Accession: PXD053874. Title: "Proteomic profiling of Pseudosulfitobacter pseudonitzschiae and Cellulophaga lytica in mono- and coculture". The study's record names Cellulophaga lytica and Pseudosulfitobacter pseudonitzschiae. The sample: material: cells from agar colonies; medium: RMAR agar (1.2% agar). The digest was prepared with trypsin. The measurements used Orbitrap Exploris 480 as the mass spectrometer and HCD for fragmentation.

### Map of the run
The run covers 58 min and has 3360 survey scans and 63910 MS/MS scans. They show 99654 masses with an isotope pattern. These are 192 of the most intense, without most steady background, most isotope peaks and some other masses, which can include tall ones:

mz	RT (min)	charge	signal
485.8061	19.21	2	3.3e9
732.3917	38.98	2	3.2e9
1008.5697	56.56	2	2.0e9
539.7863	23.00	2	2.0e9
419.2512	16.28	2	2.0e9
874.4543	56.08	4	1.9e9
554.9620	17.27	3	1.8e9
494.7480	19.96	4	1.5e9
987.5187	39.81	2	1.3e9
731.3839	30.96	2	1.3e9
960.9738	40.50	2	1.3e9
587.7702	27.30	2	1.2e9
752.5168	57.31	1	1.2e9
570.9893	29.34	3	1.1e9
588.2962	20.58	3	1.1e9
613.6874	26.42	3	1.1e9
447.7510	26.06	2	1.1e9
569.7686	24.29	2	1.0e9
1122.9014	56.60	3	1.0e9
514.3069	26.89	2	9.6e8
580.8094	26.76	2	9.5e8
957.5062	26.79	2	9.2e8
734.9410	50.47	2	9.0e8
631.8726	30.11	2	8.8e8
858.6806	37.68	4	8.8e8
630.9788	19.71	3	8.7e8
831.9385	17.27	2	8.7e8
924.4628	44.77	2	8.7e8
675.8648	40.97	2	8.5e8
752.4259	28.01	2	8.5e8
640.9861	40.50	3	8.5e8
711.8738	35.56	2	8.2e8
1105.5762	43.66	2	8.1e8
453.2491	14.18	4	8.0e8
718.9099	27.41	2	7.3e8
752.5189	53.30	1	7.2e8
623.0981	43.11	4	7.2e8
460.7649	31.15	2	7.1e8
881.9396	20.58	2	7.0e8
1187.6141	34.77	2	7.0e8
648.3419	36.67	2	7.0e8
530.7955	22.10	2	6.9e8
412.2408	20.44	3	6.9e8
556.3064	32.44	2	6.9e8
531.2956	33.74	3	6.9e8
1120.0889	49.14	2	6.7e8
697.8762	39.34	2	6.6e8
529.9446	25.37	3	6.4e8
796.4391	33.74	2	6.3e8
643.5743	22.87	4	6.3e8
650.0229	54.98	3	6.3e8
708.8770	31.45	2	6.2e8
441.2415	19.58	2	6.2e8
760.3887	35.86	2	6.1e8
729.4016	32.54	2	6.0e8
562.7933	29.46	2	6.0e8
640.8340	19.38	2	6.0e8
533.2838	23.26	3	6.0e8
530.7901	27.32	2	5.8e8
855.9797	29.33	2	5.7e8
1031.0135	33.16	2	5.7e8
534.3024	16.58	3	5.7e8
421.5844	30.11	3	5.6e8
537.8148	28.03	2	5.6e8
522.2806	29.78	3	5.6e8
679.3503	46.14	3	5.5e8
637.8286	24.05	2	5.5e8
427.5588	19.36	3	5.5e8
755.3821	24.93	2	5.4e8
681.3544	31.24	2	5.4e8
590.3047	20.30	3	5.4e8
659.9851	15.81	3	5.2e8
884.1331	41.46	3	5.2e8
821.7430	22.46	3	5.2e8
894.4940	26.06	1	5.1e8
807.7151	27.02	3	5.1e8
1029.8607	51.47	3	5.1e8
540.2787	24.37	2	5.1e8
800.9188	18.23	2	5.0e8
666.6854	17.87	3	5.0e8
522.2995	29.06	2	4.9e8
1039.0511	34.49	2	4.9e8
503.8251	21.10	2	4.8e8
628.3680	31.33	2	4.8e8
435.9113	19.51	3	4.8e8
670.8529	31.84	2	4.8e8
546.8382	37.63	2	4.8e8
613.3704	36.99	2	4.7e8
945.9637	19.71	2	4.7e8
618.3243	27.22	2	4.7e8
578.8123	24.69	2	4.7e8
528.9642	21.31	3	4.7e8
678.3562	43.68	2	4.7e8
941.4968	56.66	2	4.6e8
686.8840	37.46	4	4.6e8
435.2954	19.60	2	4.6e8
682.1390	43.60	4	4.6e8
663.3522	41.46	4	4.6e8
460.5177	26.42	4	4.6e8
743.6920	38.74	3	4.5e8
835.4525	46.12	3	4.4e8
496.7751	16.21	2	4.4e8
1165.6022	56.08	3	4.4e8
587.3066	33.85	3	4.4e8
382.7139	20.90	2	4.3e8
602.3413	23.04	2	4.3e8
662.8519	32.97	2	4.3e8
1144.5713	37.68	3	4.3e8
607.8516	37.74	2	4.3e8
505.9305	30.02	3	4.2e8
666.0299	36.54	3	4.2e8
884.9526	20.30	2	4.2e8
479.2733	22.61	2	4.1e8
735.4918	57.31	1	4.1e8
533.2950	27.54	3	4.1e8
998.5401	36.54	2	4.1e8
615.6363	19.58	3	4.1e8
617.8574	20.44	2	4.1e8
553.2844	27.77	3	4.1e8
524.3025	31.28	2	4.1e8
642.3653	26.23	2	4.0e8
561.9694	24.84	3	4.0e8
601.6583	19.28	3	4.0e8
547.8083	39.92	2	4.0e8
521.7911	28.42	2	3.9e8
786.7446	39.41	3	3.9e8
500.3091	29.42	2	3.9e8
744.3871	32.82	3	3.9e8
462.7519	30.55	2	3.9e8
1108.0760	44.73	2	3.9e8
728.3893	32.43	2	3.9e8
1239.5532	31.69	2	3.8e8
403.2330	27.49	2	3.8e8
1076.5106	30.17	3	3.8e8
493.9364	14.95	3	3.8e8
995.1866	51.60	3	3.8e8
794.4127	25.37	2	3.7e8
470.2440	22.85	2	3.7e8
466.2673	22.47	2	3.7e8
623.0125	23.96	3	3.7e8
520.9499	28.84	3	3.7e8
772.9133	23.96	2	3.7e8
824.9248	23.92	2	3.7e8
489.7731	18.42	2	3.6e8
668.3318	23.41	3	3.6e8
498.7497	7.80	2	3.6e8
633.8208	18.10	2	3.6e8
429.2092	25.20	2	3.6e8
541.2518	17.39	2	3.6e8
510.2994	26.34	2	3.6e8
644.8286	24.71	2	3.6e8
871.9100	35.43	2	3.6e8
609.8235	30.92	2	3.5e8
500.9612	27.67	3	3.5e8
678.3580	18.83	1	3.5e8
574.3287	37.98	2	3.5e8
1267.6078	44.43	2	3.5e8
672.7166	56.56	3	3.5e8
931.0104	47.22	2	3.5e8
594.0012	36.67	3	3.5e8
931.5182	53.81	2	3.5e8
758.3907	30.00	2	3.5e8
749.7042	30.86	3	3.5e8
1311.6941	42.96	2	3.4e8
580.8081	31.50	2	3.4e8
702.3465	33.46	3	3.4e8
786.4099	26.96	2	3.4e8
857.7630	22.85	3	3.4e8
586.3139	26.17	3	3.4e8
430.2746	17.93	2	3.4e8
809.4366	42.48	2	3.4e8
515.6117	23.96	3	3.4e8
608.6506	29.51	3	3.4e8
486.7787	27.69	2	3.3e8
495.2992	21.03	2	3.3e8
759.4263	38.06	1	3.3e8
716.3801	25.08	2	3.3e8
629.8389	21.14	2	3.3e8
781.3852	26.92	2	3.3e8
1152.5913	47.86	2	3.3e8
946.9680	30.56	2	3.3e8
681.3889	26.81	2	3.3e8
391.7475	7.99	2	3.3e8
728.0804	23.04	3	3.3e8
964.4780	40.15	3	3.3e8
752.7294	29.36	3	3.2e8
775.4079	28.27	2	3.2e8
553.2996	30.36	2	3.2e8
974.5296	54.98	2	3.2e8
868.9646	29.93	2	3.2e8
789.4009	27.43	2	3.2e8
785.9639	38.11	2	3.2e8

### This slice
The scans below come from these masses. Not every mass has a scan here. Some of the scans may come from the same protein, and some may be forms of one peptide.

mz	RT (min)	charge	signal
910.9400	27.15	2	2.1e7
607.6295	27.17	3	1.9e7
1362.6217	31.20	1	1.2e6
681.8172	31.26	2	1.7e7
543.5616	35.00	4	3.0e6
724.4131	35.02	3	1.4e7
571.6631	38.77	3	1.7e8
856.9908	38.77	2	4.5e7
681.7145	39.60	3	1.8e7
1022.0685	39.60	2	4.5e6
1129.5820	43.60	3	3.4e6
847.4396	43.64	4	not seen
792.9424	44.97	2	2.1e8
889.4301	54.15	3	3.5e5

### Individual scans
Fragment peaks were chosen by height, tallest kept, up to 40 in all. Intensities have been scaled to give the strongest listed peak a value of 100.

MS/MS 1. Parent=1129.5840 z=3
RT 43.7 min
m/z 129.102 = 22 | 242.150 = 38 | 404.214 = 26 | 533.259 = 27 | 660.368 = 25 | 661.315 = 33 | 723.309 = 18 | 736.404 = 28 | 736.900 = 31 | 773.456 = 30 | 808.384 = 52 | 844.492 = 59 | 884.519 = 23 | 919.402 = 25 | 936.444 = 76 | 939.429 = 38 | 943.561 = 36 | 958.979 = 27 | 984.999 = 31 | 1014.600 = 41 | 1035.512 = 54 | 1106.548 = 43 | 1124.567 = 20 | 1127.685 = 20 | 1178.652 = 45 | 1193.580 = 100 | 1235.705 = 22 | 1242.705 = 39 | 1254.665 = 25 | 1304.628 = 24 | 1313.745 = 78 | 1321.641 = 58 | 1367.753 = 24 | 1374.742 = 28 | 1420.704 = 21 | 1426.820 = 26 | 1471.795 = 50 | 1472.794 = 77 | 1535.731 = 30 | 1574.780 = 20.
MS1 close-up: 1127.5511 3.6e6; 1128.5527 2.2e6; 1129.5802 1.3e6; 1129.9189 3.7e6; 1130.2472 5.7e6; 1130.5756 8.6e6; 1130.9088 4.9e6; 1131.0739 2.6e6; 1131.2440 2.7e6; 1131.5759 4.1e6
Ions assigned:
y12: 1374.742
y13 +P: 1471.795
y13(2+): 736.404
b19(2+): 1035.512
y13(2+)+i: 736.900
y13+i: 1472.794
Sequence: DGASYFYDIPSKTQTKIPGQDAFIILDNIR (confidence 0.60); else something else (confidence 0.40)
Probable co-eluting peptide: SGETEDNTIADLAVALNTGQIK/2 at m/z 1130.57, with y6 660.368, y7 773.456, y8 844.492, y9 943.561, y10 1014.600, y11 1127.685, y12 1242.705, y13 1313.745, y14 1426.820

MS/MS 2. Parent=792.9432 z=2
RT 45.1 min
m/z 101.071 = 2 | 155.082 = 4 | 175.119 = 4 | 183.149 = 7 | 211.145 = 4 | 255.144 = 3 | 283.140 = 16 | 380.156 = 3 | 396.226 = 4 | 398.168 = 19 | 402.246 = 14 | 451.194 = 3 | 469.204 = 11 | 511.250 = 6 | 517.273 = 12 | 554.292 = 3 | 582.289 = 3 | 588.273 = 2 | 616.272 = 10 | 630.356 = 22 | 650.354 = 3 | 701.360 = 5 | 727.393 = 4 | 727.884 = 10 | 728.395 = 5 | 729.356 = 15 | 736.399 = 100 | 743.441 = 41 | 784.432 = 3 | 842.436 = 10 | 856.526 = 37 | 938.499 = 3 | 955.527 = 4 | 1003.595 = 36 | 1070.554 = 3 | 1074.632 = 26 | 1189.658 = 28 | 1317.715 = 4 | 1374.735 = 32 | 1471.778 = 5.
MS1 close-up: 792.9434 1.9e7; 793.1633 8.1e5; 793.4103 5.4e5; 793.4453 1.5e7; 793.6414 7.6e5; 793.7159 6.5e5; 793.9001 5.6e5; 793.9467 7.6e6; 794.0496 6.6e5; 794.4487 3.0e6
Ions assigned:
y1 +R: 175.119
y3 +NI: 402.246
y4 +D: 517.273
y5 +L: 630.356
y6 +I: 743.441
y7 +I: 856.526
y8 +F: 1003.595
y9 +A: 1074.632
y10 +D: 1189.658
y11 +Q: 1317.715
y12 +G: 1374.735
y13 +P: 1471.778
y13(2+): 736.399
b2 +IP: 211.145
b4 +GQ: 396.226
b5 +D: 511.250
b6 +A: 582.289
b7 +F: 729.356
b8 +I: 842.436
b9 +I: 955.527
y11-18(2+): 650.354
y13-18(2+): 727.393
y13-17(2+): 727.884
b9-17: 938.499
a2: 183.149
a6: 554.292
a7: 701.360
precursor-17(2+): 784.432
int. PG: 155.082
int. PGQ: 283.140
int. PGQD: 398.168
int. PGQDA: 469.204
int. PGQDAF: 616.272
imm(Q): 101.071
Sequence: IPGQDAFIILDNIR (confidence 0.99)

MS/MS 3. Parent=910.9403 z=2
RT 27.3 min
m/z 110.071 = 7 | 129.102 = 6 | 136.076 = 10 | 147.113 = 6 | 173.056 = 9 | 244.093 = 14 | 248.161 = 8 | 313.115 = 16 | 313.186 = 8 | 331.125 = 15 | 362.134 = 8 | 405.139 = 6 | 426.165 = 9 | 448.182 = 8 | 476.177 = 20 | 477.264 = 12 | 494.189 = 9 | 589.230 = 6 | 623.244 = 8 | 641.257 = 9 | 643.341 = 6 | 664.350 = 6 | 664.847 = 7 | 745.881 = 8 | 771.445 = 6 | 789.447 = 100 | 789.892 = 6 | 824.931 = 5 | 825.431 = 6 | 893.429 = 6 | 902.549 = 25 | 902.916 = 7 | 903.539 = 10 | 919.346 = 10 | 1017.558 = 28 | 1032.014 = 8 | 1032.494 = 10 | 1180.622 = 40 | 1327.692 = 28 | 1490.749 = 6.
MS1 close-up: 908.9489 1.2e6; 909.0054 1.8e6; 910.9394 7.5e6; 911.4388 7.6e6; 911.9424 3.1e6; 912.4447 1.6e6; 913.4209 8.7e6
Ions assigned:
y1 +K: 147.113
y2 +T: 248.161
y4 +TQ: 477.264
y7 +PSK: 789.447
y9 +DI: 1017.558
y10 +Y: 1180.622
y11 +F: 1327.692
y11(2+): 664.350
y12 +Y: 1490.749
y12(2+): 745.881
b2 +DG: 173.056
b3 +A: 244.093
b4 +S: 331.125
b5 +Y: 494.189
b6 +F: 641.257
b8 +YD: 919.346
y1-18: 129.102
b4-18: 313.115
b5-18: 476.177
b6-18: 623.244
int. PSK: 313.186
int. FYD: 426.165
int. YFYD: 589.230
int. PSKTQT: 643.341
imm(Y): 136.076
y11(2+)+i: 664.847
Sequence: DGASYFYDIPSKTQTK (confidence 0.99)

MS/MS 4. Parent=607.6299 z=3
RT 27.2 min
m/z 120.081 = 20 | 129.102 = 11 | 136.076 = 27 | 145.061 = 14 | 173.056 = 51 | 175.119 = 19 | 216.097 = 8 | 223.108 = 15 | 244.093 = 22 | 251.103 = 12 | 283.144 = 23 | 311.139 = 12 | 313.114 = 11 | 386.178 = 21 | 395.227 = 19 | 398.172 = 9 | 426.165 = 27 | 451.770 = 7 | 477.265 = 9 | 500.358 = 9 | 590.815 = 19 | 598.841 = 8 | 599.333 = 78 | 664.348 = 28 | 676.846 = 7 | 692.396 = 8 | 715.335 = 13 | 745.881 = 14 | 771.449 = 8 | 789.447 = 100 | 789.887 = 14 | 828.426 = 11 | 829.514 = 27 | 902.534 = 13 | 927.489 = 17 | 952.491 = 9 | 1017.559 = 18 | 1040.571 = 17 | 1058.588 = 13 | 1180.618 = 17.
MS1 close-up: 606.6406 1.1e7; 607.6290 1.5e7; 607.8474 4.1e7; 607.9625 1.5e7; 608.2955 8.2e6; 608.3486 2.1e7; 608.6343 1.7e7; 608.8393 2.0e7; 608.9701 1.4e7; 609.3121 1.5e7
Same neutral mass as scan 3, in a different charge state and at about the same time. The peaks in common include scan 3's b2, b3, y4, y7, y9, y10, y11(2+) and y12(2+).
Ions assigned:
y4: 477.265
y6 +SK: 692.396
y7 +P: 789.447
y7(2+): 395.227
y8 +I: 902.534
y8(2+): 451.770
y9 +D: 1017.559
y10 +Y: 1180.618
y10(2+): 590.815
y11(2+) +F: 664.348
y12(2+) +Y: 745.881
b2 +DG: 173.056
b3 +A: 244.093
y1-18: 129.102
b4-18: 313.114
a2: 145.061
a3: 216.097
int. SY-28: 223.108
int. SY: 251.103
int. YF-28: 283.144
int. YF: 311.139
int. SYF: 398.172
int. FYD: 426.165
imm(F): 120.081
imm(Y): 136.076
Sequence: DGASYFYDIPSKTQTK (confidence 0.99)
Probable co-eluting peptide: RNDISELVLR/2 at m/z 607.85, with y1 175.119, b3 386.178, y4 500.358, b6 715.335, b7 828.426, y7 829.514, b8 927.489, b9 1040.571, y9 1058.588

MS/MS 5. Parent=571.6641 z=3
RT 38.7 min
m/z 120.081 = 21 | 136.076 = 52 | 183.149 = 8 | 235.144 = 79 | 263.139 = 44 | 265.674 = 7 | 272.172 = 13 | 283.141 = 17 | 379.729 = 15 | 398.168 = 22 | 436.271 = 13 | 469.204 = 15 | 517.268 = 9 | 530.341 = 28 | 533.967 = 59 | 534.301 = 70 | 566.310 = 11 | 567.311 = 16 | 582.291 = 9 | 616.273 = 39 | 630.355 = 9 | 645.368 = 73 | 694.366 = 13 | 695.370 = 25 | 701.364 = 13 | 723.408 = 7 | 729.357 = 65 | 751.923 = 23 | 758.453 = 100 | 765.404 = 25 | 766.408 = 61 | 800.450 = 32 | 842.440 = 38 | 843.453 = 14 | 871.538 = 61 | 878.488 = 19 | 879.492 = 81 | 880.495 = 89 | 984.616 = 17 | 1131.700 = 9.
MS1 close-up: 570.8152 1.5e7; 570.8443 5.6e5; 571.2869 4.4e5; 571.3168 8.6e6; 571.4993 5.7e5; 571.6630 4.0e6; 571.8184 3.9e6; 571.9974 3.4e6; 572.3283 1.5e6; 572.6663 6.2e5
Compared with scan 2, this peptide measures about 128.10 Da heavier. The peaks in common include that scan's b6, b7 and b8. Shifted by that mass: scan 2's y3 to 530.341 (y4 here), y4 to 645.368 (y5 here), y5 to 758.453 (y6 here), y6 to 871.538 (y7 here), y7 to 984.616 (y8 here).
Ions assigned:
y4: 530.341
y4(2+): 265.674
y5 +D: 645.368
y6 +L: 758.453
y6(2+): 379.729
y7 +I: 871.538
y7(2+): 436.271
y8 +I: 984.616
y9 +F: 1131.700
y12(2+) +QDA: 723.408
y13(2+) +G: 751.923
y14(2+) +P: 800.450
y14(3+): 533.967
b6: 582.291
b7 +F: 729.357
b8 +I: 842.440
a2: 183.149
a7: 701.364
int. PGQ: 283.141
int. PGQD: 398.168
int. PGQDA: 469.204
int. PGQDAF: 616.273
imm(F): 120.081
y14(3+)+i: 534.301
Sequence: IPGQDAFIILDNIRK (confidence 0.99)

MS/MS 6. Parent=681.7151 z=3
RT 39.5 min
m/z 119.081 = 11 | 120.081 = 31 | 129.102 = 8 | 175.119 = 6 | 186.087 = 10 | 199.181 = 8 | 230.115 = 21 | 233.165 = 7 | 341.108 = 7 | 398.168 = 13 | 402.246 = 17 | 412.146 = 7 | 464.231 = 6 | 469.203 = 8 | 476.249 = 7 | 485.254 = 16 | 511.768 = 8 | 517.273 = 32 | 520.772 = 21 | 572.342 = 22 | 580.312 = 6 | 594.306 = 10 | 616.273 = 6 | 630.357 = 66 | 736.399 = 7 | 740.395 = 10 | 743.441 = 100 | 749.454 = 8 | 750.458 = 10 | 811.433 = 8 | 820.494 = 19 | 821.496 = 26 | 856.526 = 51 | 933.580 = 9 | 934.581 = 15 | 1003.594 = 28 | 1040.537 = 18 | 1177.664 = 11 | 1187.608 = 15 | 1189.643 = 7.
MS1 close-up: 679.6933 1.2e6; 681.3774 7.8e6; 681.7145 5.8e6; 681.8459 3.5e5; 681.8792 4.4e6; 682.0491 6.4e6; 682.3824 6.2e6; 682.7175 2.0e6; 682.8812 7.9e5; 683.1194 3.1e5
Relative to scan 2, the neutral mass is about 458.25 Da heavier. Shared peaks include scan 2's y1, y3, y4, y5, y6, y7, y8 and y13(2+). Shifted by that mass: that scan's b6 to 1040.537 (b10 here), b7 to 1187.608 (b11 here).
Ions assigned:
y1 +R: 175.119
y3 +NI: 402.246
y4 +D: 517.273
y5 +L: 630.357
y6 +I: 743.441
y7 +I: 856.526
y8 +F: 1003.594
y13(2+): 736.399
b2 +TQ: 230.115
b5 +TKI: 572.342
b9(2+): 485.254
b10 +A: 1040.537
b10(2+): 520.772
b11 +F: 1187.608
b11(2+): 594.306
b9-18(2+): 476.249
b10-18(2+): 511.768
int. GQ: 186.087
int. PGQD: 398.168
int. PGQDA: 469.203
int. PGQDAF: 616.273
imm(F): 120.081
Sequence: TQTKIPGQDAFIILDNIR (confidence 0.99)

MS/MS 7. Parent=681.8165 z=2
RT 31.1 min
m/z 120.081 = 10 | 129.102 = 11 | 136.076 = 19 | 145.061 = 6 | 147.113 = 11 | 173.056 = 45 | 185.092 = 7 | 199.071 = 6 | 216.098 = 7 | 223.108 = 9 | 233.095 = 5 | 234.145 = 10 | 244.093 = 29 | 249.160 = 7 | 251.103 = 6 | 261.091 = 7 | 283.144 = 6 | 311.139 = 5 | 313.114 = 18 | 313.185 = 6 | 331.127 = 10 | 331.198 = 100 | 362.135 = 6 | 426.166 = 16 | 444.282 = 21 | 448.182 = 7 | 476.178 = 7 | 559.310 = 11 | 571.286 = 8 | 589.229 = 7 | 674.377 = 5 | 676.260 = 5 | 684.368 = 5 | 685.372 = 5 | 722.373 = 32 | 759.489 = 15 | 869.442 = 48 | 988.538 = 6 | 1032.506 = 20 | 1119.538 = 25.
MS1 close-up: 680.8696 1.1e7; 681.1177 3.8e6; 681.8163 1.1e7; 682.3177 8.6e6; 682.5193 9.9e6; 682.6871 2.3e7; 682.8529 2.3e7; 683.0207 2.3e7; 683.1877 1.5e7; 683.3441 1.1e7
Compared with scan 3, this peptide measures about 458.25 Da lighter. Recurring here: scan 3's b2, b3, b4 and y1. Shifted by that mass: that scan's y7 to 331.198 (y3 here), y9 to 559.310 (y5 here), y10 to 722.373 (y6 here), y11 to 869.442 (y7 here), y12 to 1032.506 (y8 here).
Ions assigned:
y1 +K: 147.113
y2 +S: 234.145
y3 +P: 331.198
y4 +I: 444.282
y5 +D: 559.310
y6 +Y: 722.373
y7 +F: 869.442
y8 +Y: 1032.506
y9 +S: 1119.538
b2 +DG: 173.056
b3 +A: 244.093
b4 +S: 331.127
y1-18: 129.102
y3-18: 313.185
b4-18: 313.114
b5-18: 476.178
a2: 145.061
a3: 216.098
int. PS: 185.092
int. SY-28: 223.108
int. SY: 251.103
int. YF-28: 283.144
int. YF: 311.139
int. FYD: 426.166
int. YFYD: 589.229
imm(F): 120.081
imm(Y): 136.076
Sequence: DGASYFYDIPSK (confidence 0.99)

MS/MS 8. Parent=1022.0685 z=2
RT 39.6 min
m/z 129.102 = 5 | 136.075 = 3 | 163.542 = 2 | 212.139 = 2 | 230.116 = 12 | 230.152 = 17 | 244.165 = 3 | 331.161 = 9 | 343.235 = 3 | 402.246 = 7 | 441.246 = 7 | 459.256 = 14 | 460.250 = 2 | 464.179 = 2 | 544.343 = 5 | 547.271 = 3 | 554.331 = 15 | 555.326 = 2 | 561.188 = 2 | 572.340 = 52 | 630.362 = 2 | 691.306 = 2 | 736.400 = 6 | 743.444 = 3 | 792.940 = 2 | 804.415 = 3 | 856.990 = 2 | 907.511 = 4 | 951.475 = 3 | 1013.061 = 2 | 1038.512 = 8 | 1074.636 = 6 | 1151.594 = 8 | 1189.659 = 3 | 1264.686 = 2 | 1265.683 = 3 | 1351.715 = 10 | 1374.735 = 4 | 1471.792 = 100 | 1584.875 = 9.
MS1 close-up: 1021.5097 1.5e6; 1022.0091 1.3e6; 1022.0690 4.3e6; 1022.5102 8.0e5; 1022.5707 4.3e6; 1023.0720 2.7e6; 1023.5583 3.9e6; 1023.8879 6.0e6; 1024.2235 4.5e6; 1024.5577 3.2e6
Same neutral mass as scan 6, in a different charge state and at about the same time. The peaks in common include that scan's b2, b5, y3, y5, y6 and y13(2+).
Ions assigned:
y3 +NIR: 402.246
y5 +LD: 630.362
y6 +I: 743.444
y9 +AFI: 1074.636
y10 +D: 1189.659
y12 +GQ: 1374.735
y13 +P: 1471.792
y13(2+): 736.400
y14 +I: 1584.875
y14(2+): 792.940
y15(2+) +K: 856.990
y16(2+) +T: 907.511
b2 +TQ: 230.116
b3 +T: 331.161
b4 +K: 459.256
b5 +I: 572.340
b4-18: 441.246
b5-18: 554.331
a5: 544.343
precursor-18(2+): 1013.061
int. TK-18: 212.139
int. TK: 230.152
int. TKI: 343.235
Sequence: TQTKIPGQDAFIILDNIR (confidence 0.99)
Probable co-eluting peptide: YANDNISILSFGSISSEPK/2 at m/z 1021.51, with y2 244.165, b4 464.179, y5 547.271, b6 691.306, y8 804.415, y9 951.475, y10 1038.512, y11 1151.594, y12 1264.686, y13 1351.715

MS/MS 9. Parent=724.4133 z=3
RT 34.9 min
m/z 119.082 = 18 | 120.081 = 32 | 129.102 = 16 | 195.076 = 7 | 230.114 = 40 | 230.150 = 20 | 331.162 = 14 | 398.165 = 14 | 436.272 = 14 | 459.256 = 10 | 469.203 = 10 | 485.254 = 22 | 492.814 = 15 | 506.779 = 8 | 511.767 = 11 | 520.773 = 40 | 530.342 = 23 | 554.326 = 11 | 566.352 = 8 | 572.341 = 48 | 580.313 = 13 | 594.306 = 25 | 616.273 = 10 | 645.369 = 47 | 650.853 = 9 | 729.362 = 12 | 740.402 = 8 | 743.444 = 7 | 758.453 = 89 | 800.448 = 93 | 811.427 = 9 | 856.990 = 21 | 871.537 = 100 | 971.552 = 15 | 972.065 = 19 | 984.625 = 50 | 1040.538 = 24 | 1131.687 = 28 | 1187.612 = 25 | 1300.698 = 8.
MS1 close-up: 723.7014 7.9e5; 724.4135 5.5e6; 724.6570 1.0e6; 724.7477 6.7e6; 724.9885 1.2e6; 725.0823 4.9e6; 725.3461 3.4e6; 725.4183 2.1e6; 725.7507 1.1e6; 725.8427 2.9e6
Compared with scan 6, the neutral mass is about 128.09 Da heavier. The peaks in common include that scan's b2, b5, b9(2+), b10, b10(2+), b11 and b11(2+). Moved by the same mass: that scan's y3 to 530.342 (y4 here), y4 to 645.369 (y5 here), y5 to 758.453 (y6 here), y6 to 871.537 (y7 here), y7 to 984.625 (y8 here).
Ions assigned:
y4: 530.342
y5 +D: 645.369
y6 +L: 758.453
y7 +I: 871.537
y7(2+): 436.272
y8 +I: 984.625
y8(2+): 492.814
y9 +F: 1131.687
y9(2+): 566.352
y14(2+): 800.448
y15(2+) +I: 856.990
b2 +TQ: 230.114
b3 +T: 331.162
b4 +K: 459.256
b5 +I: 572.341
b9(2+): 485.254
b10 +A: 1040.538
b10(2+): 520.773
b11 +F: 1187.612
b11(2+): 594.306
b12 +I: 1300.698
b12(2+): 650.853
y1-18: 129.102
b5-18: 554.326
b10-18(2+): 511.767
int. TK: 230.150
int. PGQD: 398.165
int. PGQDA: 469.203
int. PGQDAF: 616.273
imm(F): 120.081
Sequence: TQTKIPGQDAFIILDNIRK (confidence 0.99)

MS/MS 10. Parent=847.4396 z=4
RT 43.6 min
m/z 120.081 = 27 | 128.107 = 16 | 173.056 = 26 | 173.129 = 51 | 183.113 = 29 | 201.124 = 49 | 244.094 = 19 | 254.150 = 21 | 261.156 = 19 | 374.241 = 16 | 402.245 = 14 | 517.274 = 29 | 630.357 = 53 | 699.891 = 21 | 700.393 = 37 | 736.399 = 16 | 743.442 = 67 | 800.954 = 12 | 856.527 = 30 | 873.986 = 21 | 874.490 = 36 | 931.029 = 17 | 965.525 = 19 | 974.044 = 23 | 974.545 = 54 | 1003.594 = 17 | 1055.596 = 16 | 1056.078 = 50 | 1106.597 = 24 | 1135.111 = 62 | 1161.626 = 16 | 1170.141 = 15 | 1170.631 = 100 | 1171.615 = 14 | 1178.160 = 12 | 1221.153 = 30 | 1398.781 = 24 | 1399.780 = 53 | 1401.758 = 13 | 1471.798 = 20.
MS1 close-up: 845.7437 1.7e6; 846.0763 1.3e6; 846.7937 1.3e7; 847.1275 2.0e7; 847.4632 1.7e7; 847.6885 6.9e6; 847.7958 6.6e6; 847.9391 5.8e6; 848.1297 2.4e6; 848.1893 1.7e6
Relative to scan 6, this peptide measures about 1343.61 Da heavier. The peaks in common include that scan's y3, y4, y5, y6, y7, y8 and y13(2+).
Ions assigned:
y3 +NIR: 402.245
y4 +D: 517.274
y5 +L: 630.357
y6 +I: 743.442
y7 +I: 856.527
y8 +F: 1003.594
y13: 1471.798
y13(2+): 736.399
y21(2+): 1178.160
b2 +DG: 173.056
b3 +A: 244.094
imm(F): 120.081
Sequence: DGASYFYDIPSKTQTKIPGQDAFIILDNIR (confidence 0.90)

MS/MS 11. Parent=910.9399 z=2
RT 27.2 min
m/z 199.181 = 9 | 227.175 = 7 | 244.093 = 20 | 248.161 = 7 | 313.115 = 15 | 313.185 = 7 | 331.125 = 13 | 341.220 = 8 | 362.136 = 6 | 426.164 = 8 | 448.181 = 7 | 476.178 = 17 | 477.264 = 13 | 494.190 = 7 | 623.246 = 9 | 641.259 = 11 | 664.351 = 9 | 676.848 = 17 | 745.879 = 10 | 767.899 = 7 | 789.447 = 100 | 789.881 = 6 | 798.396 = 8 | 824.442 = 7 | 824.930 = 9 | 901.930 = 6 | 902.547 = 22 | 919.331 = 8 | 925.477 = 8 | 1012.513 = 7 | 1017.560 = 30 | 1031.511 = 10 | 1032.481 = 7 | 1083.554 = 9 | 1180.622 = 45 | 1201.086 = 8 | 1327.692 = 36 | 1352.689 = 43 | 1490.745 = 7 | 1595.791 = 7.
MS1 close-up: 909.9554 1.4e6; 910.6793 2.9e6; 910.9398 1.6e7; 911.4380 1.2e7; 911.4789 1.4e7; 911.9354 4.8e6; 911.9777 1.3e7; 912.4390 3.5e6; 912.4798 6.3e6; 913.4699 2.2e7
The same precursor as scan 3 and at about the same time. The peaks in common include scan 3's y4, y7, y9, y10, y11, y11(2+), y12 and y12(2+).
Ions assigned:
y2 +TK: 248.161
y4 +TQ: 477.264
y7 +PSK: 789.447
y9 +DI: 1017.560
y10 +Y: 1180.622
y11 +F: 1327.692
y11(2+): 664.351
y12 +Y: 1490.745
y12(2+): 745.879
b3 +DGA: 244.093
b4 +S: 331.125
b5 +Y: 494.190
b6 +F: 641.259
b4-18: 313.115
b5-18: 476.178
b6-18: 623.246
precursor-18(2+): 901.930
int. PSK: 313.185
int. FYD: 426.164
Sequence: DGASYFYDIPSKTQTK (confidence 0.99)
Probable co-eluting peptide: IINEPTAASLAYGMDKK/2 at m/z 911.48, with b2 227.175, b3 341.220, y8 925.477, y9 1012.513, y10 1083.554, y13 1352.689

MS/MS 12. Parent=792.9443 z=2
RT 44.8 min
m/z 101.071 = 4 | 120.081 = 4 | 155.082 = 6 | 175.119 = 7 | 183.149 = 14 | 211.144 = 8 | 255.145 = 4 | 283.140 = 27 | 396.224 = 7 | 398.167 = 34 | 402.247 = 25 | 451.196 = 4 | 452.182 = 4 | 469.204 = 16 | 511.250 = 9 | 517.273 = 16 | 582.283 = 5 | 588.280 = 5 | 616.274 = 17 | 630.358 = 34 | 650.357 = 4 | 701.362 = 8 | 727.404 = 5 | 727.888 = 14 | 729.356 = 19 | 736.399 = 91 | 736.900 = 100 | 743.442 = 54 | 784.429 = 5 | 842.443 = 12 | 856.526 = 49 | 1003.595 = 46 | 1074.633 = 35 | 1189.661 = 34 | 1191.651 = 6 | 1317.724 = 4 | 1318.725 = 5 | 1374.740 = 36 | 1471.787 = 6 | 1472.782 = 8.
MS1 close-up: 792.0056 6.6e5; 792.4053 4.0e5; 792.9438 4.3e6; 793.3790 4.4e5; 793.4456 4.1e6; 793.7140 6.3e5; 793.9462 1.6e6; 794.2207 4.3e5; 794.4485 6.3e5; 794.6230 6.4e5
Same precursor as scan 2 and at about the same time. The peaks in common include scan 2's y7, y8, y9, y10, y11, y12, y13 and y13(2+).
Ions assigned:
y1 +R: 175.119
y3 +NI: 402.247
y4 +D: 517.273
y5 +L: 630.358
y6 +I: 743.442
y7 +I: 856.526
y8 +F: 1003.595
y9 +A: 1074.633
y10 +D: 1189.661
y11 +Q: 1317.724
y12 +G: 1374.740
y13 +P: 1471.787
y13(2+): 736.399
b2 +IP: 211.144
b4 +GQ: 396.224
b5 +D: 511.250
b6 +A: 582.283
b7 +F: 729.356
b8 +I: 842.443
y11-18(2+): 650.357
y13-17(2+): 727.888
a2: 183.149
a7: 701.362
precursor-17(2+): 784.429
int. PG: 155.082
int. PGQ: 283.140
int. PGQD: 398.167
int. PGQDA: 469.204
int. PGQDAF: 616.274
imm(Q): 101.071
imm(F): 120.081
y13(2+)+i: 736.900
y11+i: 1318.725
y13+i: 1472.782
Sequence: IPGQDAFIILDNIR (confidence 0.99)

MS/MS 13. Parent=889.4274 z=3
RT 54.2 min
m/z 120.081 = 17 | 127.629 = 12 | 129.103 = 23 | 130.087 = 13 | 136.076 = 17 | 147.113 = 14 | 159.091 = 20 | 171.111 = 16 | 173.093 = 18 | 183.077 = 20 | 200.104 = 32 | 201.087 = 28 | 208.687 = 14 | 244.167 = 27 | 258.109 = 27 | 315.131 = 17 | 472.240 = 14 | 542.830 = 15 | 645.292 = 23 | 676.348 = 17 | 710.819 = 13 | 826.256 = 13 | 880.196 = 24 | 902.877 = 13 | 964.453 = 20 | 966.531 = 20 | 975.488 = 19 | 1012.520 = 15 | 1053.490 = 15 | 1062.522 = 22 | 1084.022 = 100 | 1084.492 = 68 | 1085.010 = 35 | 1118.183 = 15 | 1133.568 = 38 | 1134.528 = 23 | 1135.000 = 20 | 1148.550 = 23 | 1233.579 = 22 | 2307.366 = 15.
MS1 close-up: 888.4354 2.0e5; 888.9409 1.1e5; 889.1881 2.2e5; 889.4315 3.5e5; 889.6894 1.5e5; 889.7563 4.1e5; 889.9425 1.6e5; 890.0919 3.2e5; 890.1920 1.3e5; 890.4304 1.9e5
Ions assigned:
y1 +K: 147.113
y9: 975.488
y10 +S: 1062.522
y11 +A: 1133.568
y17(2+): 964.453
y20(2+) +PAA: 1084.022
y21(2+) +E: 1148.550
y23(2+) +GL: 1233.579
b2 +AE: 201.087
b3 +G: 258.109
y1-18: 129.103
y1-17: 130.087
b2-18: 183.077
a2: 173.093
imm(F): 120.081
imm(Y): 136.076
imm(W): 159.091
Sequence: AEGLEPAAWVNEMIASGSTSFYSVK, carrying a sodium ion in place of a proton (+21.982 Da) at an undetermined site (confidence 0.40); else something else (confidence 0.60)

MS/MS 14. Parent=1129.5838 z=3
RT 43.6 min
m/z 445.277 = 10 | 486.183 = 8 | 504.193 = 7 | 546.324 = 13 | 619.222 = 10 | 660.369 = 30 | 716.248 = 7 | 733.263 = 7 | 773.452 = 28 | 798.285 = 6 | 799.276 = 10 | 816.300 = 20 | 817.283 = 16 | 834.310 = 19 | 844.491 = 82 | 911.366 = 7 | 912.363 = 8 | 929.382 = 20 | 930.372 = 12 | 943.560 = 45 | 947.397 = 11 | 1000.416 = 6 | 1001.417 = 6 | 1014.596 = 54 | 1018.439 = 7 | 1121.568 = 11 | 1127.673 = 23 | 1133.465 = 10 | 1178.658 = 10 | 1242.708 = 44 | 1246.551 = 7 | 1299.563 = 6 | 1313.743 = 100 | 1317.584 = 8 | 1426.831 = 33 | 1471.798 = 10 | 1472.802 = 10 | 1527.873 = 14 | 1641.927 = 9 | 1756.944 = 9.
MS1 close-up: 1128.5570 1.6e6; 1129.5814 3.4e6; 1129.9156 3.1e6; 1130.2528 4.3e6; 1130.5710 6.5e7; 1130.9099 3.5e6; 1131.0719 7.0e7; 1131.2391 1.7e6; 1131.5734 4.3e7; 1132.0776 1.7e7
Ions assigned:
y13: 1471.798
y13+i: 1472.802
Sequence: DGASYFYDIPSKTQTKIPGQDAFIILDNIR (confidence 0.50); else something else (confidence 0.50)
Probable co-eluting peptide: SGETEDNTIADLAVALNTGQIK/2 at m/z 1130.57, with y4 445.277, b5 504.193, y5 546.324, b6 619.222, y6 660.369, b7 733.263, y7 773.452, b8 834.310, y8 844.491, y9 943.560, b9 947.397, y10 1014.596, b10 1018.439, y11 1127.673, b11 1133.465, y12 1242.708, b12 1246.551, y13 1313.743, b13 1317.584, y14 1426.831, y15 1527.873, y16 1641.927, y17 1756.944

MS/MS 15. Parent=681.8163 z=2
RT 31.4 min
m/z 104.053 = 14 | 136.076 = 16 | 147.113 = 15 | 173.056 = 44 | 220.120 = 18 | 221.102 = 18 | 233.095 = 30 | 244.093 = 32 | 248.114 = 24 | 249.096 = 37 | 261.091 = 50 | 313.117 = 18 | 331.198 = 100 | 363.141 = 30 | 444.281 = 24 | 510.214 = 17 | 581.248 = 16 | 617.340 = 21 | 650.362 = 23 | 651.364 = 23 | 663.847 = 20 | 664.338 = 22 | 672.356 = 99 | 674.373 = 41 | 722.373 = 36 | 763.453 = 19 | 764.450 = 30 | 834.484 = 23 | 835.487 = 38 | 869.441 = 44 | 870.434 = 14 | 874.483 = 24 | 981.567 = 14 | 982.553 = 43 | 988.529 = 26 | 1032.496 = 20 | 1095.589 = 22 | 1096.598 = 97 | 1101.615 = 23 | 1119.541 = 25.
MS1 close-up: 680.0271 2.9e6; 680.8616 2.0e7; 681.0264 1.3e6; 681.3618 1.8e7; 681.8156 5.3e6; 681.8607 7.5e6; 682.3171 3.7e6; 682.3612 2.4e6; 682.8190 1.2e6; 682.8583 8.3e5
The same precursor as scan 7 and at about the same time. Shared peaks include that scan's b3, y1, y3, y4, y6, y7, y8 and y9.
Ions assigned:
y1 +K: 147.113
y3 +PS: 331.198
y4 +I: 444.281
y6 +YD: 722.373
y7 +F: 869.441
y8 +Y: 1032.496
y9 +S: 1119.541
b2 +DG: 173.056
b3 +A: 244.093
b4-18: 313.117
imm(Y): 136.076
Sequence: DGASYFYDIPSK (confidence 0.99)
Probable co-eluting peptide: MELNSIGLEVEK/2 at m/z 681.35, with b2 261.091, y6 674.373, y8 874.483, y9 988.529, y10 1101.615

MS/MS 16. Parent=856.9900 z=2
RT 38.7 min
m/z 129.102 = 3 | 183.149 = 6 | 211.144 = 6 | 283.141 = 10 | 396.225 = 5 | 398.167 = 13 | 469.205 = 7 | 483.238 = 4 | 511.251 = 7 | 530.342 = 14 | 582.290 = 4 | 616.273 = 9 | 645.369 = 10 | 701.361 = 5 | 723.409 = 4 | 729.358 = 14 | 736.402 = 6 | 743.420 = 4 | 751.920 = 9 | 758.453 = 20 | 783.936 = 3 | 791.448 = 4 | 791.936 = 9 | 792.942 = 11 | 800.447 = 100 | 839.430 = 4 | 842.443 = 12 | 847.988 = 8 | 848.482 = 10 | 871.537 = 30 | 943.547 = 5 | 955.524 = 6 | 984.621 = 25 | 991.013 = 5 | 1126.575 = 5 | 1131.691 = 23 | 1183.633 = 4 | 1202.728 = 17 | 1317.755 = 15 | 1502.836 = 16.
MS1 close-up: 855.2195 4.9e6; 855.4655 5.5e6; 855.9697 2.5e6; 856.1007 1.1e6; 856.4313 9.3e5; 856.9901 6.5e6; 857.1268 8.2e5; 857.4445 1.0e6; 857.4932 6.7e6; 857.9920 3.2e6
The same neutral mass as scan 5, at another charge and at about the same time. The peaks in common include scan 5's y5, y6, y7, y8, y9, y12(2+), y13(2+) and y14(2+).
Ions assigned:
y4: 530.342
y5 +D: 645.369
y6 +L: 758.453
y7 +I: 871.537
y8 +I: 984.621
y9 +F: 1131.691
y10 +A: 1202.728
y11 +D: 1317.755
y12(2+) +Q: 723.409
y13 +G: 1502.836
y13(2+): 751.920
y14(2+) +P: 800.447
b2 +IP: 211.144
b4 +GQ: 396.225
b5 +D: 511.251
b6 +A: 582.290
b7 +F: 729.358
b8 +I: 842.443
b9 +I: 955.524
b11 +LD: 1183.633
b14(2+) +NIR: 783.936
y1-18: 129.102
y14-18(2+): 791.448
y14-17(2+): 791.936
a2: 183.149
a7: 701.361
precursor-18(2+): 847.988
precursor-17(2+): 848.482
int. PGQ: 283.141
int. PGQD: 398.167
int. PGQDA: 469.205
int. PGQDAF: 616.273
Sequence: IPGQDAFIILDNIRK (confidence 0.99)

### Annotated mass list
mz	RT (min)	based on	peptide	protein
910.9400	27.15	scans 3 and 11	DGASYFYDIPSKTQTK	3-hydroxyacyl-CoA dehydrogenase NAD-binding protein (F0RIL8)
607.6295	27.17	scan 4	DGASYFYDIPSKTQTK	3-hydroxyacyl-CoA dehydrogenase NAD-binding protein (F0RIL8)
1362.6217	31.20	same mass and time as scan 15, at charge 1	DGASYFYDIPSK	3-hydroxyacyl-CoA dehydrogenase NAD-binding protein (F0RIL8)
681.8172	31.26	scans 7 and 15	DGASYFYDIPSK	3-hydroxyacyl-CoA dehydrogenase NAD-binding protein (F0RIL8)
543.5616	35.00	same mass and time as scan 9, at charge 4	TQTKIPGQDAFIILDNIRK	3-hydroxyacyl-CoA dehydrogenase NAD-binding protein (F0RIL8)
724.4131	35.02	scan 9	TQTKIPGQDAFIILDNIRK	3-hydroxyacyl-CoA dehydrogenase NAD-binding protein (F0RIL8)
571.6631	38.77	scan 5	IPGQDAFIILDNIRK	3-hydroxyacyl-CoA dehydrogenase NAD-binding protein (F0RIL8)
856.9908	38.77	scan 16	IPGQDAFIILDNIRK	3-hydroxyacyl-CoA dehydrogenase NAD-binding protein (F0RIL8)
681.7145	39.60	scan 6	TQTKIPGQDAFIILDNIR	3-hydroxyacyl-CoA dehydrogenase NAD-binding protein (F0RIL8)
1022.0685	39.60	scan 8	TQTKIPGQDAFIILDNIR	3-hydroxyacyl-CoA dehydrogenase NAD-binding protein (F0RIL8)
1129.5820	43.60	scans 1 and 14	DGASYFYDIPSKTQTKIPGQDAFIILDNIR (uncertain)	3-hydroxyacyl-CoA dehydrogenase NAD-binding protein (F0RIL8), if the peptide is right
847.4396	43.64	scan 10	DGASYFYDIPSKTQTKIPGQDAFIILDNIR	3-hydroxyacyl-CoA dehydrogenase NAD-binding protein (F0RIL8)
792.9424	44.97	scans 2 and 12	IPGQDAFIILDNIR	3-hydroxyacyl-CoA dehydrogenase NAD-binding protein (F0RIL8)
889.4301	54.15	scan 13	AEGLEPAAWVNEMIASGSTSFYSVK with a sodium ion in place of a proton (+21.982 Da); the site is not settled (only a guess)	3-hydroxyacyl-CoA dehydrogenase NAD-binding protein (F0RIL8), if the peptide is right

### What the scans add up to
- Scans 2, 3, 4, 5, 6, 7, 8, 9, 10, 11, 12, 15 and 16: 7 peptides of 3-hydroxyacyl-CoA dehydrogenase NAD-binding protein (Celly_2545, F0RIL8). These scans cover residues 448-478 of its 801 residues. Scans 1, 13 and 14 may belong here too.